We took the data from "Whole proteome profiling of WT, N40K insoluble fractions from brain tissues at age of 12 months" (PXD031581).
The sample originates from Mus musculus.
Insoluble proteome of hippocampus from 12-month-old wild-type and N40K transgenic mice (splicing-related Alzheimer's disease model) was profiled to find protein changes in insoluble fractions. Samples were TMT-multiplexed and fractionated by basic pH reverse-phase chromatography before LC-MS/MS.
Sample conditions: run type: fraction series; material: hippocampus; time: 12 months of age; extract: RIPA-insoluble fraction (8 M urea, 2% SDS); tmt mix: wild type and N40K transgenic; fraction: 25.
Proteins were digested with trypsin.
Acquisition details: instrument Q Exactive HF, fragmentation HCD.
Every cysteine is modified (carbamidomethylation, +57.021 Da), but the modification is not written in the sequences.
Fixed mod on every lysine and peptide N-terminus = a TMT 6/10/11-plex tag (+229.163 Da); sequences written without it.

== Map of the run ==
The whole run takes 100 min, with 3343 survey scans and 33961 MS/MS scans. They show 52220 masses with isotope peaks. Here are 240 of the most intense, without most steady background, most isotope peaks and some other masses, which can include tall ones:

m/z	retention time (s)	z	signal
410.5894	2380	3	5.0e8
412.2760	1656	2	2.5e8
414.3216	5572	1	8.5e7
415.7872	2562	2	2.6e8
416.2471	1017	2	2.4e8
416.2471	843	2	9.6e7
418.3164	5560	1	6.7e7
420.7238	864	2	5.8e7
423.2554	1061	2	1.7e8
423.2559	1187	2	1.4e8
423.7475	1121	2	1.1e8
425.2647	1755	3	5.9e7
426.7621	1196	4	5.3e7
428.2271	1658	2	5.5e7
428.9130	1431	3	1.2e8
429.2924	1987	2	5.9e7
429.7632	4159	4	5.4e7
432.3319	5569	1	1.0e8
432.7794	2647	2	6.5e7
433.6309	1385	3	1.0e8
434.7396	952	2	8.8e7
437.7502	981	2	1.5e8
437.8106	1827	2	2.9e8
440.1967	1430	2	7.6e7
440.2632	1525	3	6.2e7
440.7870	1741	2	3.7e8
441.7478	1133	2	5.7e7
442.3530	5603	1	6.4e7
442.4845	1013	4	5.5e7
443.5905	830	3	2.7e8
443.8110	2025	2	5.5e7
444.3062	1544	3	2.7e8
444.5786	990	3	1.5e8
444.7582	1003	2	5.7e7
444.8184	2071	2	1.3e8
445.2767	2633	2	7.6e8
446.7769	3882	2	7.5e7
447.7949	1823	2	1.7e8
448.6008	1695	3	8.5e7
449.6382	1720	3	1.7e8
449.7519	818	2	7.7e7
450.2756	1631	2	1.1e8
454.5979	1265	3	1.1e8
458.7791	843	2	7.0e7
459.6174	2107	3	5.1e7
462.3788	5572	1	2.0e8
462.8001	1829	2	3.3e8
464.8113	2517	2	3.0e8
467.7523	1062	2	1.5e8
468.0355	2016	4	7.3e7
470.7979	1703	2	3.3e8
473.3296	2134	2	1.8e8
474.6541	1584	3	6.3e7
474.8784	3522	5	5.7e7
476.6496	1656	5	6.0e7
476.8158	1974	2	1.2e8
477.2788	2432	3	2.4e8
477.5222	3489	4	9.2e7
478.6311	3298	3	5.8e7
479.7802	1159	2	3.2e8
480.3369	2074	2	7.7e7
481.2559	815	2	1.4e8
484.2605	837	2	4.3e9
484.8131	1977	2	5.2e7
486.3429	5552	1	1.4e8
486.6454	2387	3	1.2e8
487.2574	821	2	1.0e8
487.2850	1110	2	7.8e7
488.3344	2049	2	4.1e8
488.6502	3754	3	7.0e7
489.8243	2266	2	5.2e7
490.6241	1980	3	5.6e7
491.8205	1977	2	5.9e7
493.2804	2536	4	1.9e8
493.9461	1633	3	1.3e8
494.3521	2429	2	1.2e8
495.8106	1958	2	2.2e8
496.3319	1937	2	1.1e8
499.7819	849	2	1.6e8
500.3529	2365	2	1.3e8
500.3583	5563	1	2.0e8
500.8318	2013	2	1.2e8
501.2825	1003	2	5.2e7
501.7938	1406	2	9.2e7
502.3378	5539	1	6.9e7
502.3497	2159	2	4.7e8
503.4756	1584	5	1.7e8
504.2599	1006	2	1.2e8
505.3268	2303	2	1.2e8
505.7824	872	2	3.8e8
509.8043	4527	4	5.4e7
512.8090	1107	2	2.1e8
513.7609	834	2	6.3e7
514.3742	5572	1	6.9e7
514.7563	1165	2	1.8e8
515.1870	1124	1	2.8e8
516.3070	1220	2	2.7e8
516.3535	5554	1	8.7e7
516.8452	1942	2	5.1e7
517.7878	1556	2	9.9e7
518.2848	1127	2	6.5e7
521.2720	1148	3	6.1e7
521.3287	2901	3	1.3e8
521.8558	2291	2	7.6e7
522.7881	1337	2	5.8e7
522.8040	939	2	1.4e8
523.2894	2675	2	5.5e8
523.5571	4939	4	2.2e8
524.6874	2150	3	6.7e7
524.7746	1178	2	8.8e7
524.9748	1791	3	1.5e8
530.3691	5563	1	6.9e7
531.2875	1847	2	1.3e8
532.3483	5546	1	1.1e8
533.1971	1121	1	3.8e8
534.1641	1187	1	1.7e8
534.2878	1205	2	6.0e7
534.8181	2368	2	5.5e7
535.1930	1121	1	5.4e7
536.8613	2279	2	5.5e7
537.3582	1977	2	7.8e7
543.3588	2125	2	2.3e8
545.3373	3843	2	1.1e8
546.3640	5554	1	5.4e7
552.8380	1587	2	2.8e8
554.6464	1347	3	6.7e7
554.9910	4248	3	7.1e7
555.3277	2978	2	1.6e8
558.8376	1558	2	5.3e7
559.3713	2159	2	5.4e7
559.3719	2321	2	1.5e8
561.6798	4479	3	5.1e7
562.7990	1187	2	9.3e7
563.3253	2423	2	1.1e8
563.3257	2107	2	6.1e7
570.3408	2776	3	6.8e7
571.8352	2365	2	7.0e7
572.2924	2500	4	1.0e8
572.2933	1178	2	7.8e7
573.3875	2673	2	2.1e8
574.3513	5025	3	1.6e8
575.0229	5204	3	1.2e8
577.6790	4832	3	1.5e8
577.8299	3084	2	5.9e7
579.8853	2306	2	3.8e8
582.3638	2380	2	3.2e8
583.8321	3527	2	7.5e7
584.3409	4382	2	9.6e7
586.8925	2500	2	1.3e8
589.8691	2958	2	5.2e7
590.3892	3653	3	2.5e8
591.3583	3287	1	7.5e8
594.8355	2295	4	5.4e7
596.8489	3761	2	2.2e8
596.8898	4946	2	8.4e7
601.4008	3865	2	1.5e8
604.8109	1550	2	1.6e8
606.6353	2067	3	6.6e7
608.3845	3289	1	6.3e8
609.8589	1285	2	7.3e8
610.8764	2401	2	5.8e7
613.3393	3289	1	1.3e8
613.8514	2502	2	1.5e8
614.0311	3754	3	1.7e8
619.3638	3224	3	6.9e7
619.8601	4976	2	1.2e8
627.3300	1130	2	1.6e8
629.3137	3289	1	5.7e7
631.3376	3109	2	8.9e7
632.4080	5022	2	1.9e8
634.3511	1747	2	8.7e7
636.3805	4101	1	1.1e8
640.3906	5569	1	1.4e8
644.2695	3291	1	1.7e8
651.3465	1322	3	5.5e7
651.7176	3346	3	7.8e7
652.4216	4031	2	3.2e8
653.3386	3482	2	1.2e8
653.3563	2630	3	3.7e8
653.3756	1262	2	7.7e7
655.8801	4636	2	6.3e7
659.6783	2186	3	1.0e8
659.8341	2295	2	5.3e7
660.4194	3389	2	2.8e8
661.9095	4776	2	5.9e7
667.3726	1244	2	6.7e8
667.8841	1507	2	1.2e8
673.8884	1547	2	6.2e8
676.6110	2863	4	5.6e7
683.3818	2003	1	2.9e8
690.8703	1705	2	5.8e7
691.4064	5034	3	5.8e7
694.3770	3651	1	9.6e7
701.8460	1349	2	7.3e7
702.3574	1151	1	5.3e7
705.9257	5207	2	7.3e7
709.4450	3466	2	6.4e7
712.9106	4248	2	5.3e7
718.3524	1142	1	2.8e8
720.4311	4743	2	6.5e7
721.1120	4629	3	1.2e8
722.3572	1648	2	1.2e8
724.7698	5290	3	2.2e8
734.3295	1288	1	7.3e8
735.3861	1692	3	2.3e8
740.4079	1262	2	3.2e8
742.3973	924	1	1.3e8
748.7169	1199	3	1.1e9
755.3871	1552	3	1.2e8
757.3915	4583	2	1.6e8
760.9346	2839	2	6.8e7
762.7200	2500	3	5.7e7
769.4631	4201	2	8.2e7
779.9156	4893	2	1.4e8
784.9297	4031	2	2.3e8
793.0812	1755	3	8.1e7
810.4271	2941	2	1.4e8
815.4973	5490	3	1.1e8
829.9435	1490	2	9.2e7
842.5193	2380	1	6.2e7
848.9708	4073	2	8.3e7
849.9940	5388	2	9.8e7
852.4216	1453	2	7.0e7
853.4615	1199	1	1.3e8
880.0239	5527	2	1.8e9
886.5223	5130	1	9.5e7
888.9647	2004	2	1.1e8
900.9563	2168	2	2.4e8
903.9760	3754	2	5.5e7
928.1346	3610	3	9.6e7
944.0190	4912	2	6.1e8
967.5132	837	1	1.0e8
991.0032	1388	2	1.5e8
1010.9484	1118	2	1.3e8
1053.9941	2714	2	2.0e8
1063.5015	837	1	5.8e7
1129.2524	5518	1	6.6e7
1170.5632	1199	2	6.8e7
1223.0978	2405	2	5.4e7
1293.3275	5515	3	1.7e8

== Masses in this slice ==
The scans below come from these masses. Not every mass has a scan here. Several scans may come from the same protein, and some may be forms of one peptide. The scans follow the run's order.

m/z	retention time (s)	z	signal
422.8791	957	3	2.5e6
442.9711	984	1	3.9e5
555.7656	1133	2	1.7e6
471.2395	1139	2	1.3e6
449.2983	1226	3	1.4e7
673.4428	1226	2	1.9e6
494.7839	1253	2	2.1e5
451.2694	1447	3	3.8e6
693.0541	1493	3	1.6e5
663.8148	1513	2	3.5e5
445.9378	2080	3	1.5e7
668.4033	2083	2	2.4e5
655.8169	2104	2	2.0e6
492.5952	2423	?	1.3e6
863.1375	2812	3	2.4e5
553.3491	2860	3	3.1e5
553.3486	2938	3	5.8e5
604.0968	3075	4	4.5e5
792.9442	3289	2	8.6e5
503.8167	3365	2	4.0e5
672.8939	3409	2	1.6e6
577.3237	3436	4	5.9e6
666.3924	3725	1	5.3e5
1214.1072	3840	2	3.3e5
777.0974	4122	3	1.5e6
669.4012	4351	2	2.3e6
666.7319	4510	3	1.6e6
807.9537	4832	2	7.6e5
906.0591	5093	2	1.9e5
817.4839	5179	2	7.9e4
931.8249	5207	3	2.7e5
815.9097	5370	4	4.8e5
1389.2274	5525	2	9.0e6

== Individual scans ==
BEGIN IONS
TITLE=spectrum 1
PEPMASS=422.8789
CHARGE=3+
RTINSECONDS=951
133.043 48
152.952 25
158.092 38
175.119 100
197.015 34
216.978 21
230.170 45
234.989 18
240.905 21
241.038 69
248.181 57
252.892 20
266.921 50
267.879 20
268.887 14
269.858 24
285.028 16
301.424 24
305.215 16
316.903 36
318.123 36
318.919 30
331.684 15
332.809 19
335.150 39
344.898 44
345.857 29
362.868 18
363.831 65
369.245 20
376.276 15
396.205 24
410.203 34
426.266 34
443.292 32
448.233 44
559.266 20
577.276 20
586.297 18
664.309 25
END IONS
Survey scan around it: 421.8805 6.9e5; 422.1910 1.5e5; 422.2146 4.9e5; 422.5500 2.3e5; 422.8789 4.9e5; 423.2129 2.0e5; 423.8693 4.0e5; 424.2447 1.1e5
Proposed sequence: RGCSELCR
Reliability: high, 99%
Fragment assignments: 175.119 y1, 133.043 immonium C(cam), 230.170 cleaved tag, 448.233 y3, 335.150 y2, 158.092 y1-NH3, 318.123 y2-NH3, 426.266 b2-NH3, 410.203 b5++, 443.292 b2, 664.309 y5, 577.276 y4, 559.266 y4-H2O, 586.297 b3-NH3

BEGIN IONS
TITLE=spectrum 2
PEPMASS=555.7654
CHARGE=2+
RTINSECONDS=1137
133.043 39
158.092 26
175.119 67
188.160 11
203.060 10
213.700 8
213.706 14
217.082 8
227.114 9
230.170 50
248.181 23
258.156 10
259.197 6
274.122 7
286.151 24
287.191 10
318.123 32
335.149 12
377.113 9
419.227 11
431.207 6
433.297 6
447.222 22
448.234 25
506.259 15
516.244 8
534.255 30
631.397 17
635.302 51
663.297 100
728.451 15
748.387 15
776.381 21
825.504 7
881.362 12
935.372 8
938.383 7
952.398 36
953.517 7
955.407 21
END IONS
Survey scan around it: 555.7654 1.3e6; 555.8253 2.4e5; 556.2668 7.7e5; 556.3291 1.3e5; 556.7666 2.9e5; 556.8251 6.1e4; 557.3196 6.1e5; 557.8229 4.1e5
Against scan 1, this peptide measures about 156.10 Da lighter. Shared peaks include that scan's y1, y2 and y3. Moved by the same mass: that scan's b2 to 287.191 (b1 here).
Proposed sequence: GCSELCR
Reliability: high, 99%
Fragment assignments: 663.297 b4, 175.119 y1, 635.302 a4, 230.170 cleaved tag, 133.043 immonium C(cam), 318.123 y2-NH3, 534.255 b3, 158.092 y1-NH3, 448.234 y3, 447.222 b2, 776.381 b5, 506.259 a3, 748.387 a5, 335.149 y2, 419.227 a2, 287.191 b1, 377.113 internal-CSE, 516.244 b3-H2O, 217.082 internal-SE, 274.122 internal-LC, 431.207 y3-NH3, 259.197 a1

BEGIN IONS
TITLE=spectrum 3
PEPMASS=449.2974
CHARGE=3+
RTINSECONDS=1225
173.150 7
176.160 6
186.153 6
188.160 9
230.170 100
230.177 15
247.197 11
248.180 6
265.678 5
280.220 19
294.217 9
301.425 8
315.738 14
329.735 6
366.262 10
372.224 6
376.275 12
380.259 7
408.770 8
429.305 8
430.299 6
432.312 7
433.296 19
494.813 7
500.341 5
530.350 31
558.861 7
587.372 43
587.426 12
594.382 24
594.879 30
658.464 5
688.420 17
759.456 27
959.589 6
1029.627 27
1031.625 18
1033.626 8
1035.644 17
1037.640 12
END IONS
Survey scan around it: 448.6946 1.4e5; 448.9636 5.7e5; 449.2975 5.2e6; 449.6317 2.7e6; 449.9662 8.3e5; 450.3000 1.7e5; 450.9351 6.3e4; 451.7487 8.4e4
Proposed sequence: KATGPGK
Reliability: high, 99%
Fragment assignments: 230.170 cleaved tag, 587.372 y4, 530.350 y3, 759.456 y6, 433.296 y2, 688.420 y5, 587.426 b1, 376.275 y1, 294.217 b1++, 408.770 b4++, 380.259 b3++, 329.735 b2++, 265.678 y3++, 658.464 b2

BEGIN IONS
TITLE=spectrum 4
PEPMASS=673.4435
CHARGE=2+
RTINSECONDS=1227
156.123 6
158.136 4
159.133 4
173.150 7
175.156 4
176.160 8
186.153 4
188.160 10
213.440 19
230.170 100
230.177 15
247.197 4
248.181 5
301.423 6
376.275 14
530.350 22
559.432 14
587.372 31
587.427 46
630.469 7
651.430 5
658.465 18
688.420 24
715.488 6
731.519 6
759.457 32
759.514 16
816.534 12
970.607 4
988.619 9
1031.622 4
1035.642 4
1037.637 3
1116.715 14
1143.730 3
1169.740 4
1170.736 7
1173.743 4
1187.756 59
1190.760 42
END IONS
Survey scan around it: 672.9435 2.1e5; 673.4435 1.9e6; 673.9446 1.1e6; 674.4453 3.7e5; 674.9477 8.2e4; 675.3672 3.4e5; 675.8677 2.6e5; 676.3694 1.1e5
The same neutral mass as scan 3, in a different charge state and at about the same time. The peaks in common include that scan's b1, b2, y1, y3, y4, y5 and y6.
Proposed sequence: KATGPGK
Reliability: high, 99%
Fragment assignments: 230.170 cleaved tag, 587.427 b1, 759.457 y6, 587.372 y4, 688.420 y5, 530.350 y3, 658.465 b2, 759.514 b3, 559.432 a1, 376.275 y1, 816.534 b4, 630.469 a2, 731.519 a3, 970.607 b6

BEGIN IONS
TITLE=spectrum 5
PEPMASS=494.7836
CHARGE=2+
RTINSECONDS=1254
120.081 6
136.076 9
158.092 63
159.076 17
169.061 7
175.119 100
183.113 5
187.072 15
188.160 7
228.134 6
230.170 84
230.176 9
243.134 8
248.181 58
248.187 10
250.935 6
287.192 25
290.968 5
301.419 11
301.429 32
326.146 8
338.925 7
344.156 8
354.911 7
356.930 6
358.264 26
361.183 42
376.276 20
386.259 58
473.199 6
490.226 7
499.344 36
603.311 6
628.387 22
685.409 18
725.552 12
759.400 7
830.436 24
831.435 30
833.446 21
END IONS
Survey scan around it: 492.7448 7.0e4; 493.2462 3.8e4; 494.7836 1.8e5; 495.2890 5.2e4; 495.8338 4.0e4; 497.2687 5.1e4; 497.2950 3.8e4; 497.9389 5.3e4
Proposed sequence: GVIEGER
Reliability: high, 99%
Fragment assignments: 175.119 y1, 230.170 cleaved tag, 158.092 y1-NH3, 386.259 b2, 361.183 y3, 499.344 b3, 358.264 a2, 287.192 b1, 628.387 b4, 685.409 b5, 159.076 internal-EG-CO, 187.072 internal-EG, 243.134 internal-IE, 344.156 y3-NH3, 490.226 y4, 169.061 internal-EG-H2O, 473.199 y4-NH3, 603.311 y5

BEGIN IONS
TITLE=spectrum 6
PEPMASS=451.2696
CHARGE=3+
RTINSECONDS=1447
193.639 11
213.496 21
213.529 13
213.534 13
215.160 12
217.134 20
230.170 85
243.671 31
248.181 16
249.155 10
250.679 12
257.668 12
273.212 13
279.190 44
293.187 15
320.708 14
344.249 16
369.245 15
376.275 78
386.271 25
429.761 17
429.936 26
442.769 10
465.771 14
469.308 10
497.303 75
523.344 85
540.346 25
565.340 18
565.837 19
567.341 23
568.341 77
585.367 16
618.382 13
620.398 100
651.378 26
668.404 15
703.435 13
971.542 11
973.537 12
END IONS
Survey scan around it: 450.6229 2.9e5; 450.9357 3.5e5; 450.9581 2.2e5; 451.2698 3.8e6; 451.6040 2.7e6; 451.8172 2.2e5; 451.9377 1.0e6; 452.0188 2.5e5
Proposed sequence: RQAM(ox)PFK
Reliability: high, 99%
Fragment assignments: 620.398 y3, 523.344 y2, 230.170 cleaved tag, 376.275 y1, 568.341 b3-NH3, 497.303 b2-NH3, 429.936 parent-CH4SO+++, 386.271 b1, 585.367 b3, 668.404 b4-CH4SO, 293.187 b3++, 703.435 y4-CH4SO, 257.668 b2++, 193.639 b1++, 249.155 b2-NH3++

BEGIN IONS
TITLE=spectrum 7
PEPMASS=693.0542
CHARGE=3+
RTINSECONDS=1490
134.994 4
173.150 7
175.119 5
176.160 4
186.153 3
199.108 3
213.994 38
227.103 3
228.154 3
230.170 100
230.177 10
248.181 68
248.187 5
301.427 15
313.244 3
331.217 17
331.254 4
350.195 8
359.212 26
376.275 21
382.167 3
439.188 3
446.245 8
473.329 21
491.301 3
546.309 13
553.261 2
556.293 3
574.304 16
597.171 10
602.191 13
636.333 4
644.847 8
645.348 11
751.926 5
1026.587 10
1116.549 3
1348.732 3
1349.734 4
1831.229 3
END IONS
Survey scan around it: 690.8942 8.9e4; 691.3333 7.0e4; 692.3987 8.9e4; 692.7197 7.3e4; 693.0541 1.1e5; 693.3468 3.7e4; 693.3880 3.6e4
Proposed sequence: ESQPPEKTTEDK isolated at M+1
Reliability: fairly high, 85%
Fragment assignments: 230.170 cleaved tag, 359.212 b1, 376.275 y1, 331.217 a1, 574.304 b3, 546.309 a3, 446.245 b2, 751.926 y9++, 491.301 y2, 556.293 b3-H2O

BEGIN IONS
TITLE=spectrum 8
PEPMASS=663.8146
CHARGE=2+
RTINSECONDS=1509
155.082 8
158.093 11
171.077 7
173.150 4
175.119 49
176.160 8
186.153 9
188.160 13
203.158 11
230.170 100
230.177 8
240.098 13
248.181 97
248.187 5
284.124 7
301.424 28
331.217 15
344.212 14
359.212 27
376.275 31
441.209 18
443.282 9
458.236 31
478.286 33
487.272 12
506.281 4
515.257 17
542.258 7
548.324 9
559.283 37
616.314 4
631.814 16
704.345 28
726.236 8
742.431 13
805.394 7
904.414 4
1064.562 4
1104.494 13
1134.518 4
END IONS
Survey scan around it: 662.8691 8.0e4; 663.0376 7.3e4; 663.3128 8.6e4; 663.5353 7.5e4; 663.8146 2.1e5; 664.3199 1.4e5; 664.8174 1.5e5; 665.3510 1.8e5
Proposed sequence: EFM(ox)DTPGER
Reliability: high, 99%
Fragment assignments: 230.170 cleaved tag, 175.119 y1, 559.283 y5, 478.286 a2, 458.236 y4, 704.345 b4-CH4SO, 359.212 b1, 441.209 y4-NH3, 631.814 parent-CH4SO++, 331.217 a1, 158.093 y1-NH3, 542.258 y5-NH3, 284.124 internal-PGE, 805.394 b5-CH4SO, 904.414 y8-CH4SO, 506.281 b2

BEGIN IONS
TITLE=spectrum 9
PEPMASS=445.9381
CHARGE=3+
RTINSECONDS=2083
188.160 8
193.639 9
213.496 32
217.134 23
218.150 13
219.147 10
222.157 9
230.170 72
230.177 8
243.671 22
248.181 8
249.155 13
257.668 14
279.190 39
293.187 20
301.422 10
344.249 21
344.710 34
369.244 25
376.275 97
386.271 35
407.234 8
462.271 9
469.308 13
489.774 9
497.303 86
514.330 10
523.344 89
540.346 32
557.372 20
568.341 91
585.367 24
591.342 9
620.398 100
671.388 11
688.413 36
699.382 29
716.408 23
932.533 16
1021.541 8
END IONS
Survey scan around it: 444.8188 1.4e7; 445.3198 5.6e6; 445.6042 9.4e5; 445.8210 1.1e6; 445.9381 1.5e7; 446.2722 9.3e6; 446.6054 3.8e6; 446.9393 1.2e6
Against scan 6, the neutral mass is about 15.99 Da lighter. Shared peaks include that scan's b1, b1++, b2++, b3, b3++, y1, y2 and y3.
Proposed sequence: RQAMPFK
Reliability: high, 99%
Fragment assignments: 620.398 y3, 376.275 y1, 568.341 b3-NH3, 523.344 y2, 497.303 b2-NH3, 230.170 cleaved tag, 688.413 a4, 386.271 b1, 699.382 b4-NH3, 585.367 b3, 716.408 b4, 293.187 b3++, 557.372 a3, 257.668 b2++, 249.155 b2-NH3++, 514.330 b2, 193.639 b1++, 407.234 b5++

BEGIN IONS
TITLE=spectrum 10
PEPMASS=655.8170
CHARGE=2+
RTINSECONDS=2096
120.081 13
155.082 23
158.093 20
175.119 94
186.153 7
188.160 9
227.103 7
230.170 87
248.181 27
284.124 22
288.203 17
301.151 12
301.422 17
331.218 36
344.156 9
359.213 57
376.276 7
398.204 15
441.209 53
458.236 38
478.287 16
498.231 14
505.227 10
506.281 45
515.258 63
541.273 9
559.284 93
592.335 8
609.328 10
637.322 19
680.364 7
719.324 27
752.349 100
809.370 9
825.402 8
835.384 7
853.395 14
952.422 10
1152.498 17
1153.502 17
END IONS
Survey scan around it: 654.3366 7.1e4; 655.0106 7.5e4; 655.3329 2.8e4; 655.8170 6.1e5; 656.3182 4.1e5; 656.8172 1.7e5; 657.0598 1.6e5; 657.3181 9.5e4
Compared with scan 8, this peptide measures about 16.00 Da lighter. Shared peaks include that scan's b1, b2, y1, y4 and y5.
Proposed sequence: EFMDTPGER
Reliability: high, 99%
Fragment assignments: 752.349 b4, 175.119 y1, 559.284 y5, 230.170 cleaved tag, 359.213 b1, 441.209 y4-NH3, 506.281 b2, 458.236 y4, 331.218 a1, 155.082 internal-PG, 284.124 internal-PGE, 158.093 y1-NH3, 637.322 b3, 478.287 a2, 853.395 b5, 120.081 immonium F, 952.422 y8, 609.328 a3, 541.273 y5-H2O, 344.156 y3-NH3, 825.402 a5, 835.384 b5-H2O

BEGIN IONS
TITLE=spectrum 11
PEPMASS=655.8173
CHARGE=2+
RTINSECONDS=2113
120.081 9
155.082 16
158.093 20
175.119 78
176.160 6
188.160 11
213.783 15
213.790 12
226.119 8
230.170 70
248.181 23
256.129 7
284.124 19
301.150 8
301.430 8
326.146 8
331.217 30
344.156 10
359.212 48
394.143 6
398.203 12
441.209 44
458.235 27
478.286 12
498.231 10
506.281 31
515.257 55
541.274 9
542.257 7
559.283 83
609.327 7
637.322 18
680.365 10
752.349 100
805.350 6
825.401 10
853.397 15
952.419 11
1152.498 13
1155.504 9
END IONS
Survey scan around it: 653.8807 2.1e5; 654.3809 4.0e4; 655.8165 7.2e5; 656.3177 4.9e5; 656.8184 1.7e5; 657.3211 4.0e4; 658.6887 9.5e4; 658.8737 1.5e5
Same precursor as scan 10 and at about the same time. Recurring here: that scan's b2, b3, b4, b5, y1, y4, y5 and y8.
Proposed sequence: EFMDTPGER
Reliability: high, 99%
Fragment assignments: 752.349 b4, 559.283 y5, 175.119 y1, 230.170 cleaved tag, 359.212 b1, 441.209 y4-NH3, 506.281 b2, 331.217 a1, 458.235 y4, 158.093 y1-NH3, 284.124 internal-PGE, 637.322 b3, 155.082 internal-PG, 853.397 b5, 478.286 a2, 952.419 y8, 344.156 y3-NH3, 825.401 a5, 120.081 immonium F, 541.274 y5-H2O, 609.327 a3, 542.257 y5-NH3, 256.129 internal-TPG, 394.143 internal-FMD, 805.350 y7

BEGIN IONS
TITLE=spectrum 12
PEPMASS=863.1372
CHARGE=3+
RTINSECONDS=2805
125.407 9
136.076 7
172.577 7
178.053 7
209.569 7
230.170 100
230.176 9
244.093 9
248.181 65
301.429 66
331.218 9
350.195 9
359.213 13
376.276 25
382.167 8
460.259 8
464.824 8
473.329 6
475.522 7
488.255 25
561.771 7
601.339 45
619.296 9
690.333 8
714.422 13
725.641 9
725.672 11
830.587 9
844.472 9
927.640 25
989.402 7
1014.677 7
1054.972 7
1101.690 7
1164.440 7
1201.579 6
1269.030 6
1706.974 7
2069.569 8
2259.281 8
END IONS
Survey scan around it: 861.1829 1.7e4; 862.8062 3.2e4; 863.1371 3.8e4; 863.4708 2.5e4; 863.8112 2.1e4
Proposed sequence: EELLENEDEQNSPPKK isolated at M+1
Reliability: high, 98%
Fragment assignments: 230.170 cleaved tag, 601.339 b3, 488.255 b2, 927.640 y4, 376.276 y1, 359.213 b1, 714.422 b4, 331.218 a1, 830.587 y3, 460.259 a2, 1014.677 y5, 1201.579 b8

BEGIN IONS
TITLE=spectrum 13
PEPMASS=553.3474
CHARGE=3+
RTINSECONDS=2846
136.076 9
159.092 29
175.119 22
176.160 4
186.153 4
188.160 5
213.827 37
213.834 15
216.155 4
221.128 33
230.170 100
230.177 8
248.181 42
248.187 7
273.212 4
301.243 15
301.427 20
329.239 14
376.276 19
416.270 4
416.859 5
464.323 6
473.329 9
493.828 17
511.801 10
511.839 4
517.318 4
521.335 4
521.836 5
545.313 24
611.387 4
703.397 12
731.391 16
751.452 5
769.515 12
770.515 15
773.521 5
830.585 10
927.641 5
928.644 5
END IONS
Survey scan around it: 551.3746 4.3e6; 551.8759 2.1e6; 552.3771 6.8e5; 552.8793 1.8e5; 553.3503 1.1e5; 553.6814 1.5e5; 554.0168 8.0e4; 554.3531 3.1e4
Proposed sequence: VSEWPPKK
Reliability: high, 99%
Fragment assignments: 230.170 cleaved tag, 159.092 immonium W, 545.313 b3, 376.276 y1, 731.391 b4, 301.243 a1, 329.239 b1, 703.397 a4, 830.585 y3, 464.323 y4++, 928.644 y4 iso1, 927.641 y4, 416.270 b2, 517.318 a3

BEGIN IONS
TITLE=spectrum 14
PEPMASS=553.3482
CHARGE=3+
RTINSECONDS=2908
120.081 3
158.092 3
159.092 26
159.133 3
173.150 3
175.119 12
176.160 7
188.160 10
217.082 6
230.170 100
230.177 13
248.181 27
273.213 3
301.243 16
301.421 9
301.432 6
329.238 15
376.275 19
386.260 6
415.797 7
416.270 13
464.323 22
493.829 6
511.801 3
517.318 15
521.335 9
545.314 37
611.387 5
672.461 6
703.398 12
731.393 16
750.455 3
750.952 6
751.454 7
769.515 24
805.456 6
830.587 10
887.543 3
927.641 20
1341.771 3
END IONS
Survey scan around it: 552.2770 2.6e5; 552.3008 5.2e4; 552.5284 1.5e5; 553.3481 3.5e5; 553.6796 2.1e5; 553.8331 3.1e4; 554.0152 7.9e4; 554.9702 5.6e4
Same precursor as scan 13. Shared peaks include scan 13's b1, b2, b3, b4, y1, y3, y4 and y4++.
Proposed sequence: VSEWPPKK
Reliability: high, 99%
Fragment assignments: 230.170 cleaved tag, 545.314 b3, 159.092 immonium W, 464.323 y4++, 927.641 y4, 376.275 y1, 301.243 a1, 731.393 b4, 517.318 a3, 329.238 b1, 416.270 b2, 703.398 a4, 830.587 y3, 415.797 y3++, 217.082 internal-SE

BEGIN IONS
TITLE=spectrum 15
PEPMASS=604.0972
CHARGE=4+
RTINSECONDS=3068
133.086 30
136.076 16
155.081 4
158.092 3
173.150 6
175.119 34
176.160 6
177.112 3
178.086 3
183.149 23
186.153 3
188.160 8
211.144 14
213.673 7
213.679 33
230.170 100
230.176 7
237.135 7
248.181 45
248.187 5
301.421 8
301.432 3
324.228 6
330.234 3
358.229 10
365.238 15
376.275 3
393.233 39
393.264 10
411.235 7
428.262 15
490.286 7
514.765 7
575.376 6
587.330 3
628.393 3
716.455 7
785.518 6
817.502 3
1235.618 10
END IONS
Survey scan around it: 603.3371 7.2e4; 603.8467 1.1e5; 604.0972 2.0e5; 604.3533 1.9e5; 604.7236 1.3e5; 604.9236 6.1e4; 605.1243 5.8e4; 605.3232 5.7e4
Proposed sequence: YPIITPRPACGGDKPGVR isolated at M+1
Reliability: fairly high, 90%
Fragment assignments: 230.170 cleaved tag, 393.233 b1, 175.119 y1, 136.076 immonium Y, 428.262 y4, 365.238 a1, 393.264 y5++, 490.286 b2, 716.455 b4, 411.235 y4-NH3, 785.518 y5, 324.228 internal-PII, 575.376 a3, 158.092 y1-NH3, 817.502 b5

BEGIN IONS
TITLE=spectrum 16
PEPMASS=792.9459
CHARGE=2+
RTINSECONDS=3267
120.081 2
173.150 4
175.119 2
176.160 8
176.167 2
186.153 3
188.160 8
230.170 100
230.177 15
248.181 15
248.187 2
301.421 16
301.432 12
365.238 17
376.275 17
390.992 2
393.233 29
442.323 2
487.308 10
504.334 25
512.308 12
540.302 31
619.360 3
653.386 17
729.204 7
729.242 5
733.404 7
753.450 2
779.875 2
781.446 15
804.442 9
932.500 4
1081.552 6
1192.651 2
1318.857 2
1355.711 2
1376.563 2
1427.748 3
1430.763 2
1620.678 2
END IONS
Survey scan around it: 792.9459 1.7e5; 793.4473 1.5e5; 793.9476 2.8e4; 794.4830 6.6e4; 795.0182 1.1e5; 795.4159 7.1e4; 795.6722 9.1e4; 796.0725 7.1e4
Proposed sequence: YFLQANDQK
Reliability: high, 99%
Fragment assignments: 230.170 cleaved tag, 540.302 b2, 393.233 b1, 504.334 y2, 653.386 b3, 365.238 a1, 376.275 y1, 781.446 b4, 512.308 a2, 487.308 y2-NH3, 804.442 y5, 733.404 y4, 1081.552 b7, 932.500 y6, 619.360 y3, 120.081 immonium F, 753.450 a4, 1192.651 y8

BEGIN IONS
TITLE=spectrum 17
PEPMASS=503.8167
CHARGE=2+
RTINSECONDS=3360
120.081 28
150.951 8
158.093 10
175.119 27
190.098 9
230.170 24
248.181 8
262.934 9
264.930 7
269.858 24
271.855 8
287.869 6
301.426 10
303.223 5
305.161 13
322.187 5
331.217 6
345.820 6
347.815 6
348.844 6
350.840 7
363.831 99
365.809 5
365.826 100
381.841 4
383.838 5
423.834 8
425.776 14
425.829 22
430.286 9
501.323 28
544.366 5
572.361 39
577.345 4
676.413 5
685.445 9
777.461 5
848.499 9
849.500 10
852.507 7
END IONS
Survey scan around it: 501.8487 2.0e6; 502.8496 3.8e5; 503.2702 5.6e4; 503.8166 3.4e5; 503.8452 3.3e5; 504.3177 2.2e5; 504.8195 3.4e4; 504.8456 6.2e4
Proposed sequence: TVAAIFR
Reliability: high, 99%
Fragment assignments: 572.361 b4, 120.081 immonium F, 501.323 b3, 175.119 y1, 230.170 cleaved tag, 305.161 y2-NH3, 158.093 y1-NH3, 685.445 b5, 430.286 b2, 331.217 b1, 676.413 y6, 544.366 a4, 303.223 a1, 322.187 y2, 577.345 y5

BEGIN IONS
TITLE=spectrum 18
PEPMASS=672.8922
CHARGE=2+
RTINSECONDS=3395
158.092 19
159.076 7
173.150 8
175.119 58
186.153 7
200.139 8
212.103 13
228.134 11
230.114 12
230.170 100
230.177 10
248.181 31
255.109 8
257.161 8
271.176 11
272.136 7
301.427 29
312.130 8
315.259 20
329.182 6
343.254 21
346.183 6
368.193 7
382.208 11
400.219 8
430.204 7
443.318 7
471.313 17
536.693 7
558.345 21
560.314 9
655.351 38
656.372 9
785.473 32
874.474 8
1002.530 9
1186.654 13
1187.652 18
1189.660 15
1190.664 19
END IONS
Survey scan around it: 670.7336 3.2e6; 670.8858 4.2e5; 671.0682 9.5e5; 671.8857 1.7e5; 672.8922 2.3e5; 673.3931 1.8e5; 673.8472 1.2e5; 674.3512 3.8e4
Proposed sequence: LQSLNLTGNR
Reliability: high, 99%
Fragment assignments: 230.170 cleaved tag, 175.119 y1, 785.473 b5, 558.345 b3, 343.254 b1, 315.259 a1, 158.092 y1-NH3, 471.313 b2, 1002.530 y9, 560.314 y5, 874.474 y8, 272.136 y2-NH3, 443.318 a2, 430.204 y4-NH3, 329.182 internal-QSL, 346.183 y3

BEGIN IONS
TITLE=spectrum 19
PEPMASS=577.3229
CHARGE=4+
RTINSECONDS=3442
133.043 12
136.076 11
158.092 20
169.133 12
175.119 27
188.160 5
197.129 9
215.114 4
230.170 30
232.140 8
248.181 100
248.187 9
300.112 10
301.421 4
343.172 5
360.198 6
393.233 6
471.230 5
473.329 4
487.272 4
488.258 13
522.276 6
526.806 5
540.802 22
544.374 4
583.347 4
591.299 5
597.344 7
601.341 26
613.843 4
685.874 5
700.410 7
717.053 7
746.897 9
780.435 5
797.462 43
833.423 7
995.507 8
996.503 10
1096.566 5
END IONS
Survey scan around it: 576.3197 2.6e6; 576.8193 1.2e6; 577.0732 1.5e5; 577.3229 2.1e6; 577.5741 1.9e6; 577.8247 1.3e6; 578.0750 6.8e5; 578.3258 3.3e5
Proposed sequence: not identified

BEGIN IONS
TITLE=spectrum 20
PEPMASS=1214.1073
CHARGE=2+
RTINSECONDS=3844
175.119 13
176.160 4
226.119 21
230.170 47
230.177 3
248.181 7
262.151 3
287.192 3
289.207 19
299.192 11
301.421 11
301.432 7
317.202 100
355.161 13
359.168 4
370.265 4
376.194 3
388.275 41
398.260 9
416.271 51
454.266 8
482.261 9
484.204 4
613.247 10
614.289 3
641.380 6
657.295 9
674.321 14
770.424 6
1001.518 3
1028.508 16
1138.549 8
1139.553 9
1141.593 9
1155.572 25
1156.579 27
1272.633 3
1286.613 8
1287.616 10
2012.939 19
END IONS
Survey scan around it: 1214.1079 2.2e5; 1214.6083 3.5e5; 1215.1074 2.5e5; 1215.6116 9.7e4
Proposed sequence: SVPQEEEIMPPSSLPSNNSR
Reliability: high, 99%
Fragment assignments: 317.202 b1, 416.271 b2, 230.170 cleaved tag, 388.275 a2, 1156.579 y11 iso1, 1155.572 y11, 226.119 internal-PQ, 289.207 a1, 1028.508 b7, 674.321 y6, 175.119 y1, 355.161 internal-PQE, 1287.616 y12 iso1, 613.247 internal-PQEEE, 1141.593 b8, 398.260 b2-H2O, 482.261 internal-PPSSL, 657.295 y6-NH3, 1139.553 y11-NH3 iso1, 1138.549 y11-NH3, 1286.613 y12, 641.380 b4, 770.424 b5, 484.204 internal-PQEE, 359.168 y3-NH3, 262.151 y2, 376.194 y3, 1272.633 b9

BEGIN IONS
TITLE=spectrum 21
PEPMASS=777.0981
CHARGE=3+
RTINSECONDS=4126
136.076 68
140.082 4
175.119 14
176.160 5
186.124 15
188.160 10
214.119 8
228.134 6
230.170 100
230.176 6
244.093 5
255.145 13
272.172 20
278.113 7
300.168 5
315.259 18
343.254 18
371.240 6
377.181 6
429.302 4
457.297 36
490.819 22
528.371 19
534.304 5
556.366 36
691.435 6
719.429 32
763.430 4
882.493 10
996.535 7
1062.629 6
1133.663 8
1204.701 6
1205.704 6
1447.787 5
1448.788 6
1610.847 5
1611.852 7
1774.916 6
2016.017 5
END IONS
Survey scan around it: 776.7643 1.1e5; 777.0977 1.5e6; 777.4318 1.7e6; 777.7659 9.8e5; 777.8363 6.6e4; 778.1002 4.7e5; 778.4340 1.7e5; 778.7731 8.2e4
Proposed sequence: INVYYNEAAGNKYVPR
Reliability: high, 99%
Fragment assignments: 230.170 cleaved tag, 136.076 immonium Y, 556.366 b3, 457.297 b2, 719.429 b4, 272.172 y2, 528.371 a3, 315.259 a1, 343.254 b1, 186.124 y3++, 175.119 y1, 255.145 y2-NH3, 882.493 b5, 214.119 internal-NV, 1133.663 y8, 1611.852 y12 iso1, 278.113 internal-YN, 996.535 b6, 1205.704 y9 iso1, 1448.788 y11 iso1, 691.435 a4, 1062.629 y7, 371.240 y3, 377.181 internal-NVY, 1204.701 y9, 244.093 internal-NE, 1610.847 y12, 1447.787 y11, 534.304 y4, 429.302 a2

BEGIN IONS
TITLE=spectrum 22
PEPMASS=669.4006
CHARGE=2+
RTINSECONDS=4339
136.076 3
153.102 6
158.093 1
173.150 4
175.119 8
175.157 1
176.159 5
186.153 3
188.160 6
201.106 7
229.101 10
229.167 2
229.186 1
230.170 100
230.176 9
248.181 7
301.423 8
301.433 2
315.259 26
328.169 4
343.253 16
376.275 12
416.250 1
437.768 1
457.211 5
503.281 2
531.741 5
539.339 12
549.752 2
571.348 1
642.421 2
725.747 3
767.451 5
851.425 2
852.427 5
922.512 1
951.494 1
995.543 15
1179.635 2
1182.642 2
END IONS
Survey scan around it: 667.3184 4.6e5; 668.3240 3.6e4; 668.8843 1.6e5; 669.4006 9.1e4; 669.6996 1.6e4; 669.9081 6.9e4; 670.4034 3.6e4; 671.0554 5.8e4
Proposed sequence: IPMVEYK
Reliability: fairly high, 90%
Fragment assignments: 230.170 cleaved tag, 315.259 a1, 343.253 b1, 995.543 y6, 376.275 y1, 539.339 y2, 767.451 y4, 457.211 internal-PMVE, 328.169 internal-PMV, 136.076 immonium Y, 571.348 b3

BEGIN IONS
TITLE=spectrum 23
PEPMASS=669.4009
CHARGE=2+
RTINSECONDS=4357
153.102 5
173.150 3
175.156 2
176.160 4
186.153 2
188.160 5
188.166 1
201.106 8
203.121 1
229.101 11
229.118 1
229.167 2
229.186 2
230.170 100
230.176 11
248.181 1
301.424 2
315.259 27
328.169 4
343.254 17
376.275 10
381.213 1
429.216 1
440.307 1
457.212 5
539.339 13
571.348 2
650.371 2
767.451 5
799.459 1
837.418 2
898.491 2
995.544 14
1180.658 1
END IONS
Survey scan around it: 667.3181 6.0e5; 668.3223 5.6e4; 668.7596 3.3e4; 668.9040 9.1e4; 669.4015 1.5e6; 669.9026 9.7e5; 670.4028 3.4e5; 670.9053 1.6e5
The same precursor as scan 22 and at about the same time. Shared peaks include scan 22's b1, b3, y1, y2, y4 and y6.
Proposed sequence: IPMVEYK
Reliability: high, 99%
Fragment assignments: 230.170 cleaved tag, 315.259 a1, 343.254 b1, 995.544 y6, 539.339 y2, 376.275 y1, 767.451 y4, 457.212 internal-PMVE, 328.169 internal-PMV, 898.491 y5, 571.348 b3, 650.371 y3-H2O, 799.459 b5, 440.307 b2

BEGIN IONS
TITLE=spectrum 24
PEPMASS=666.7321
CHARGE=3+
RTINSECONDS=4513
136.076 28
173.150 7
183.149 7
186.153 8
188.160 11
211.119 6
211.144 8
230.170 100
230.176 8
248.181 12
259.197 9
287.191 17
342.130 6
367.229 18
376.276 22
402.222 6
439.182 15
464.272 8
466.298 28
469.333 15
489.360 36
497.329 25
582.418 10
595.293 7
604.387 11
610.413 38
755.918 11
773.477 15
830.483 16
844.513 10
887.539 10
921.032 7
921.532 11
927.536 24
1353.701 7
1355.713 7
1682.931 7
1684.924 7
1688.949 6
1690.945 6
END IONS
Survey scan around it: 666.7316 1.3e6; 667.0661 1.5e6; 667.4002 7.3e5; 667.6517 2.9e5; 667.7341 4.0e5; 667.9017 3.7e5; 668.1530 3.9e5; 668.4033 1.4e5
Proposed sequence: GPLLYAARPPEDLK
Reliability: high, 99%
Fragment assignments: 230.170 cleaved tag, 610.413 b4, 489.360 y2, 136.076 immonium Y, 497.329 b3, 927.536 y6, 376.276 y1, 287.191 b1, 830.483 y5, 469.333 a3, 439.182 internal-PPED, 773.477 b5, 604.387 y3, 844.513 b6, 582.418 a4, 259.197 a1, 211.144 internal-PL, 464.272 y6++, 183.149 internal-PL-CO, 342.130 internal-PED

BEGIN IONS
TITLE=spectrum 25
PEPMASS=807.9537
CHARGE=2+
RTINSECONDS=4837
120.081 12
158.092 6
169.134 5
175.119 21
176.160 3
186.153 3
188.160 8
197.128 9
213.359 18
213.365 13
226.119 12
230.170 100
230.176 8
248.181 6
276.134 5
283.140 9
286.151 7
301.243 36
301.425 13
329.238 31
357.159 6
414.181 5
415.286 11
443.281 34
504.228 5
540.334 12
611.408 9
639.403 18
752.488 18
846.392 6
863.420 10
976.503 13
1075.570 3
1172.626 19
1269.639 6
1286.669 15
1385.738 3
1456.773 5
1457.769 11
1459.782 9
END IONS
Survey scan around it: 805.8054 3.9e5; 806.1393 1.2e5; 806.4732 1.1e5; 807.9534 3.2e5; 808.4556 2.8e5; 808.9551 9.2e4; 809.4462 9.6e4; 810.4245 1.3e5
Proposed sequence: VNPVLGPQMFQR
Reliability: high, 99%
Fragment assignments: 230.170 cleaved tag, 301.243 a1, 443.281 b2, 329.238 b1, 175.119 y1, 1172.626 y10, 639.403 b4, 752.488 b5, 1286.669 y11, 976.503 y8, 226.119 internal-PQ, 540.334 b3, 120.081 immonium F, 415.286 a2, 863.420 y7, 283.140 internal-GPQ, 197.128 internal-PV, 611.408 a4, 286.151 y2-NH3, 357.159 internal-PQM, 846.392 y7-NH3, 158.092 y1-NH3, 1269.639 y11-NH3, 169.134 internal-PV-CO, 504.228 internal-PQMF, 414.181 internal-GPQM, 276.134 internal-FQ, 1075.570 y9

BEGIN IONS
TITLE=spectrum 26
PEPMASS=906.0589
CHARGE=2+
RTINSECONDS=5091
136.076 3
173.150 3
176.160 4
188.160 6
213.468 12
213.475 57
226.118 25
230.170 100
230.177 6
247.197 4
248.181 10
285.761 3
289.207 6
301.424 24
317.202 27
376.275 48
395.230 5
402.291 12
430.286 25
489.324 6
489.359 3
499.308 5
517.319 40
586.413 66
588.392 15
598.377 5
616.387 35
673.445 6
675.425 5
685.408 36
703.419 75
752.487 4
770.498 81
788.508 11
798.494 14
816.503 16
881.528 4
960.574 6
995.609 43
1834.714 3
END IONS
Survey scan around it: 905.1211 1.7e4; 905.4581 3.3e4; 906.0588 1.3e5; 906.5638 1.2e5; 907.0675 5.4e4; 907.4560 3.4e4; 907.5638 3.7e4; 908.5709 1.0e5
Proposed sequence: SLSVSIPQPSPLK
Reliability: high, 99%
Fragment assignments: 230.170 cleaved tag, 770.498 y5, 703.419 b5, 586.413 y3, 376.275 y1, 995.609 y7, 517.319 b3, 685.408 b5-H2O, 616.387 b4, 317.202 b1, 430.286 b2, 226.118 internal-PQ, 816.503 b6, 588.392 a4, 798.494 b6-H2O, 402.291 a2, 788.508 a6, 673.445 y4, 489.324 a3, 289.207 a1, 675.425 a5, 395.230 internal-PSPL, 499.308 b3-H2O, 752.487 y5-H2O, 881.528 y6-NH3, 489.359 y2

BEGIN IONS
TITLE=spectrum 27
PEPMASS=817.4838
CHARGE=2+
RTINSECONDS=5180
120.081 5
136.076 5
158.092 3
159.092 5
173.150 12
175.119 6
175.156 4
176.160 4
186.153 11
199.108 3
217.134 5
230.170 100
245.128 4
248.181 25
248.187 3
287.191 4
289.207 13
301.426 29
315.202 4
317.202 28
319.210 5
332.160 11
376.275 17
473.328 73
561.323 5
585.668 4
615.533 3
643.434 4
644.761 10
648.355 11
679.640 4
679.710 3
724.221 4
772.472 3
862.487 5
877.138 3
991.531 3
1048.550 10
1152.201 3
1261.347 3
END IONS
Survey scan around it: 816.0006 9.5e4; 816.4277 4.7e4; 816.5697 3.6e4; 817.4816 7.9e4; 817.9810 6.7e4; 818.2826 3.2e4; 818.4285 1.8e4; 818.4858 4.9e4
Proposed sequence: SPFSLTEGLPK
Reliability: high, 99%
Fragment assignments: 230.170 cleaved tag, 473.328 y2, 317.202 b1, 376.275 y1, 289.207 a1, 648.355 b4, 332.160 internal-PFS, 1048.550 b8, 120.081 immonium F, 862.487 b6, 561.323 b3, 643.434 y4, 991.531 b7, 772.472 y5

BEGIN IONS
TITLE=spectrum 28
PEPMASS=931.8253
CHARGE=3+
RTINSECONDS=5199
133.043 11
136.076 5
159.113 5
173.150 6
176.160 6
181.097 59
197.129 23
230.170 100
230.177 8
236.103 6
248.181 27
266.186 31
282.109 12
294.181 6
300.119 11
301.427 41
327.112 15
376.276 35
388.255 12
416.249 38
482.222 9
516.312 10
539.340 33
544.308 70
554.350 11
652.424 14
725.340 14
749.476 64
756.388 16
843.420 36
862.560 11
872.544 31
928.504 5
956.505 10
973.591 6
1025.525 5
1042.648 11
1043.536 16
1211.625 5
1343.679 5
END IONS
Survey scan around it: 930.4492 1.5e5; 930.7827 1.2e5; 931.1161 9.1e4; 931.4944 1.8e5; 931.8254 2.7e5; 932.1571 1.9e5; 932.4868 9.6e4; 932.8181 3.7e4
Proposed sequence: WQPDSISVSNPSCPM(ox)IPLYK
Reliability: fairly high, 90%
Fragment assignments: 230.170 cleaved tag, 544.308 b2, 749.476 y4, 416.249 b1, 843.420 b5, 376.276 y1, 539.340 y2, 756.388 b4, 1043.536 b7, 652.424 y3, 388.255 a1, 282.109 internal-PDS-H2O, 300.119 internal-PDS, 133.043 immonium C(cam), 862.560 y5, 1042.648 y7-CH4SO, 516.312 a2, 956.505 b6, 1343.679 b10, 928.504 a6, 1025.525 b7-H2O, 136.076 immonium Y, 1211.625 b9-H2O

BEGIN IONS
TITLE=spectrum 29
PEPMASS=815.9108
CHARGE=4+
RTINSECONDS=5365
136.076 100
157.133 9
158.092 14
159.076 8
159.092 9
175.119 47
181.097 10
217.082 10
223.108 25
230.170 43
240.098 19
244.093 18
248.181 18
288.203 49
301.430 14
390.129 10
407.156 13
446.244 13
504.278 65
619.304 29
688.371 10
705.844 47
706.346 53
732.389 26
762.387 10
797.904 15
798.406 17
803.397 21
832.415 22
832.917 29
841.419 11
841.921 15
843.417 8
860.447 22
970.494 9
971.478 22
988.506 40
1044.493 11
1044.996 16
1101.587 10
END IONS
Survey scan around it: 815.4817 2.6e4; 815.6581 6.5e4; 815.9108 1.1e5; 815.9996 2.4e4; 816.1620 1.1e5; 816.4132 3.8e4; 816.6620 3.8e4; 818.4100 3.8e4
Proposed sequence: SELEDRHQADIASYQDAIQQLDSELR isolated at M+1
Reliability: high, 98%
Fragment assignments: 136.076 immonium Y, 504.278 y4, 706.346 b10++ iso1, 288.203 y2, 175.119 y1, 705.844 b10++, 230.170 cleaved tag, 988.506 y8, 832.917 b13-H2O++ iso1, 619.304 y5, 732.389 y6, 860.447 y7, 832.415 b13-H2O++, 971.478 y8-NH3, 803.397 b5, 244.093 internal-QD, 798.406 b12++ iso1, 1044.996 b16++ iso1, 797.904 b12++, 841.921 b13++ iso1, 158.092 y1-NH3, 446.244 b2, 407.156 internal-YQD, 841.419 b13++, 1044.493 b16++, 1101.587 y9, 217.082 internal-SE, 762.387 b11++, 688.371 b4, 970.494 y8-H2O, 159.076 internal-AS, 843.417 b20+++

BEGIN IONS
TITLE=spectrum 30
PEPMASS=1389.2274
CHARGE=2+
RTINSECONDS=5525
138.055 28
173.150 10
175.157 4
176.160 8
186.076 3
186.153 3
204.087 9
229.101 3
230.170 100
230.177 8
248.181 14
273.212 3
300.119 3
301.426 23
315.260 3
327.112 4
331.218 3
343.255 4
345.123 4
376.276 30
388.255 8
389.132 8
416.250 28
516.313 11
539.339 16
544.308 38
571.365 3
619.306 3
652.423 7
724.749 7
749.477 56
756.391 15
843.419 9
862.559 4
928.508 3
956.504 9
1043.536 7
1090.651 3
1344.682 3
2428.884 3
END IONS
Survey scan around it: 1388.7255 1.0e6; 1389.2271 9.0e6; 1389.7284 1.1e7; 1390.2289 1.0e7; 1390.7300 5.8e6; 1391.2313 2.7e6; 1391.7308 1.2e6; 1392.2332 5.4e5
Against scan 28, the neutral mass is about 16.01 Da lighter. Recurring here: that scan's b5, b6, b7, y1, y2, y3, y4 and y5.
Proposed sequence: WQPDSISVSNPSCPMIPLYK
Reliability: high, 99%
Fragment assignments: 230.170 cleaved tag, 749.477 y4, 544.308 b2, 376.276 y1, 416.250 b1, 539.339 y2, 756.391 b4, 516.313 a2, 843.419 b5, 956.504 b6, 389.132 internal-CPM, 388.255 a1, 652.423 y3, 1043.536 b7, 327.112 internal-PSC-H2O, 862.559 y5, 345.123 internal-PSC, 1090.651 y7, 928.508 a6, 229.101 internal-PM, 300.119 internal-PDS

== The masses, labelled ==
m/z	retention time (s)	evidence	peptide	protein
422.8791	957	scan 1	RGCSELCR	Sipa1l2
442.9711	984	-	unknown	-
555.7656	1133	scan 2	GCSELCR	Sipa1l2
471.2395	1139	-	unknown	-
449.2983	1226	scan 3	KATGPGK	Rpl14
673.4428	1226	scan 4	KATGPGK	Rpl14
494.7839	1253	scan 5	GVIEGER	Ipo11
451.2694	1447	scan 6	RQAM(ox)PFK	Rpl14
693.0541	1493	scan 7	ESQPPEKTTEDK isolated at M+1	Nefh
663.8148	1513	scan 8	EFM(ox)DTPGER	Sipa1l2
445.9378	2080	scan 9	RQAMPFK	Rpl14
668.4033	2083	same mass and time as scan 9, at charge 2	RQAMPFK	Rpl14
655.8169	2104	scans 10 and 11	EFMDTPGER	Sipa1l2
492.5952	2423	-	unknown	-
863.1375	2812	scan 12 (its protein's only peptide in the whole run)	EELLENEDEQNSPPKK isolated at M+1	Pds5b (rests on one peptide)
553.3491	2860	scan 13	VSEWPPKK	Sipa1l2
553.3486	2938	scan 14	VSEWPPKK	Sipa1l2
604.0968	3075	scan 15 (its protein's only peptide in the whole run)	YPIITPRPACGGDKPGVR isolated at M+1	Acan (rests on one peptide)
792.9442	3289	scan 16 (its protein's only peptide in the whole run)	YFLQANDQK	Plekha2 (rests on one peptide)
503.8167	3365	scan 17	TVAAIFR	Tubb2a (or a close relative)
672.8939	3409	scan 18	LQSLNLTGNR	Lrrc47
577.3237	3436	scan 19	unknown	-
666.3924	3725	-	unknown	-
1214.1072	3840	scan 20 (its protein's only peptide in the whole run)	SVPQEEEIMPPSSLPSNNSR	Fmr1 (rests on one peptide)
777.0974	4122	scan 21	INVYYNEAAGNKYVPR	Tubb2a
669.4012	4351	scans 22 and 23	IPMVEYK	Sipa1l2
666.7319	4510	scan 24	GPLLYAARPPEDLK	Lrrc47
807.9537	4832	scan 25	VNPVLGPQMFQR	Ipo11
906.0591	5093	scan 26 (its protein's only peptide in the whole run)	SLSVSIPQPSPLK	Acan (rests on one peptide)
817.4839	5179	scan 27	SPFSLTEGLPK	Nefh
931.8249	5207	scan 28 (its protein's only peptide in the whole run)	WQPDSISVSNPSCPM(ox)IPLYK	Cpm (rests on one peptide)
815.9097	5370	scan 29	SELEDRHQADIASYQDAIQQLDSELR isolated at M+1	Nefh
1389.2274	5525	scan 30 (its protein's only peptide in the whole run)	WQPDSISVSNPSCPMIPLYK	Cpm (rests on one peptide)

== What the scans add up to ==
- Scans 1, 2, 8, 10, 11, 13, 14, 22 and 23: 5 peptides of Signal-induced proliferation-associated 1-like protein 2 (Sipa1l2, Q80TE4). These scans cover residues 81-88, 1033-1047 and 1641-1649 of its 1722 residues.
- Scans 3, 4, 6 and 9: 2 peptides of Large ribosomal subunit protein eL14 (Rpl14, Q9CR57). These scans cover residues 47-53 and 167-173 of its 217 residues.
- Scans 5 and 25: 2 peptides of Importin-11 (Ipo11, Q8K2V6). These scans cover residues 758-769 and 777-783 of its 975 residues.
- Scans 7, 27 and 29: 3 peptides of Neurofilament heavy polypeptide (Nefh, P19246). These scans cover residues 345-370, 416-426 and 1073-1084 of its 1090 residues.
- Scans 15 and 26: 2 peptides of Aggrecan core protein (Acan, Q61282). These scans cover residues 28-40 and 643-660 of its 2132 residues.
- Scans 17 and 21: 2 peptides of Tubulin beta-2A chain (Tubb2a, Q7TMM9). These scans cover residues 47-62 and 312-318 of its 445 residues. 1 of the peptides could also come from a close relative.
- Scans 18 and 24: 2 peptides of Leucine-rich repeat-containing protein 47 (Lrrc47, Q505F5). These scans cover residues 157-166 and 384-397 of its 581 residues.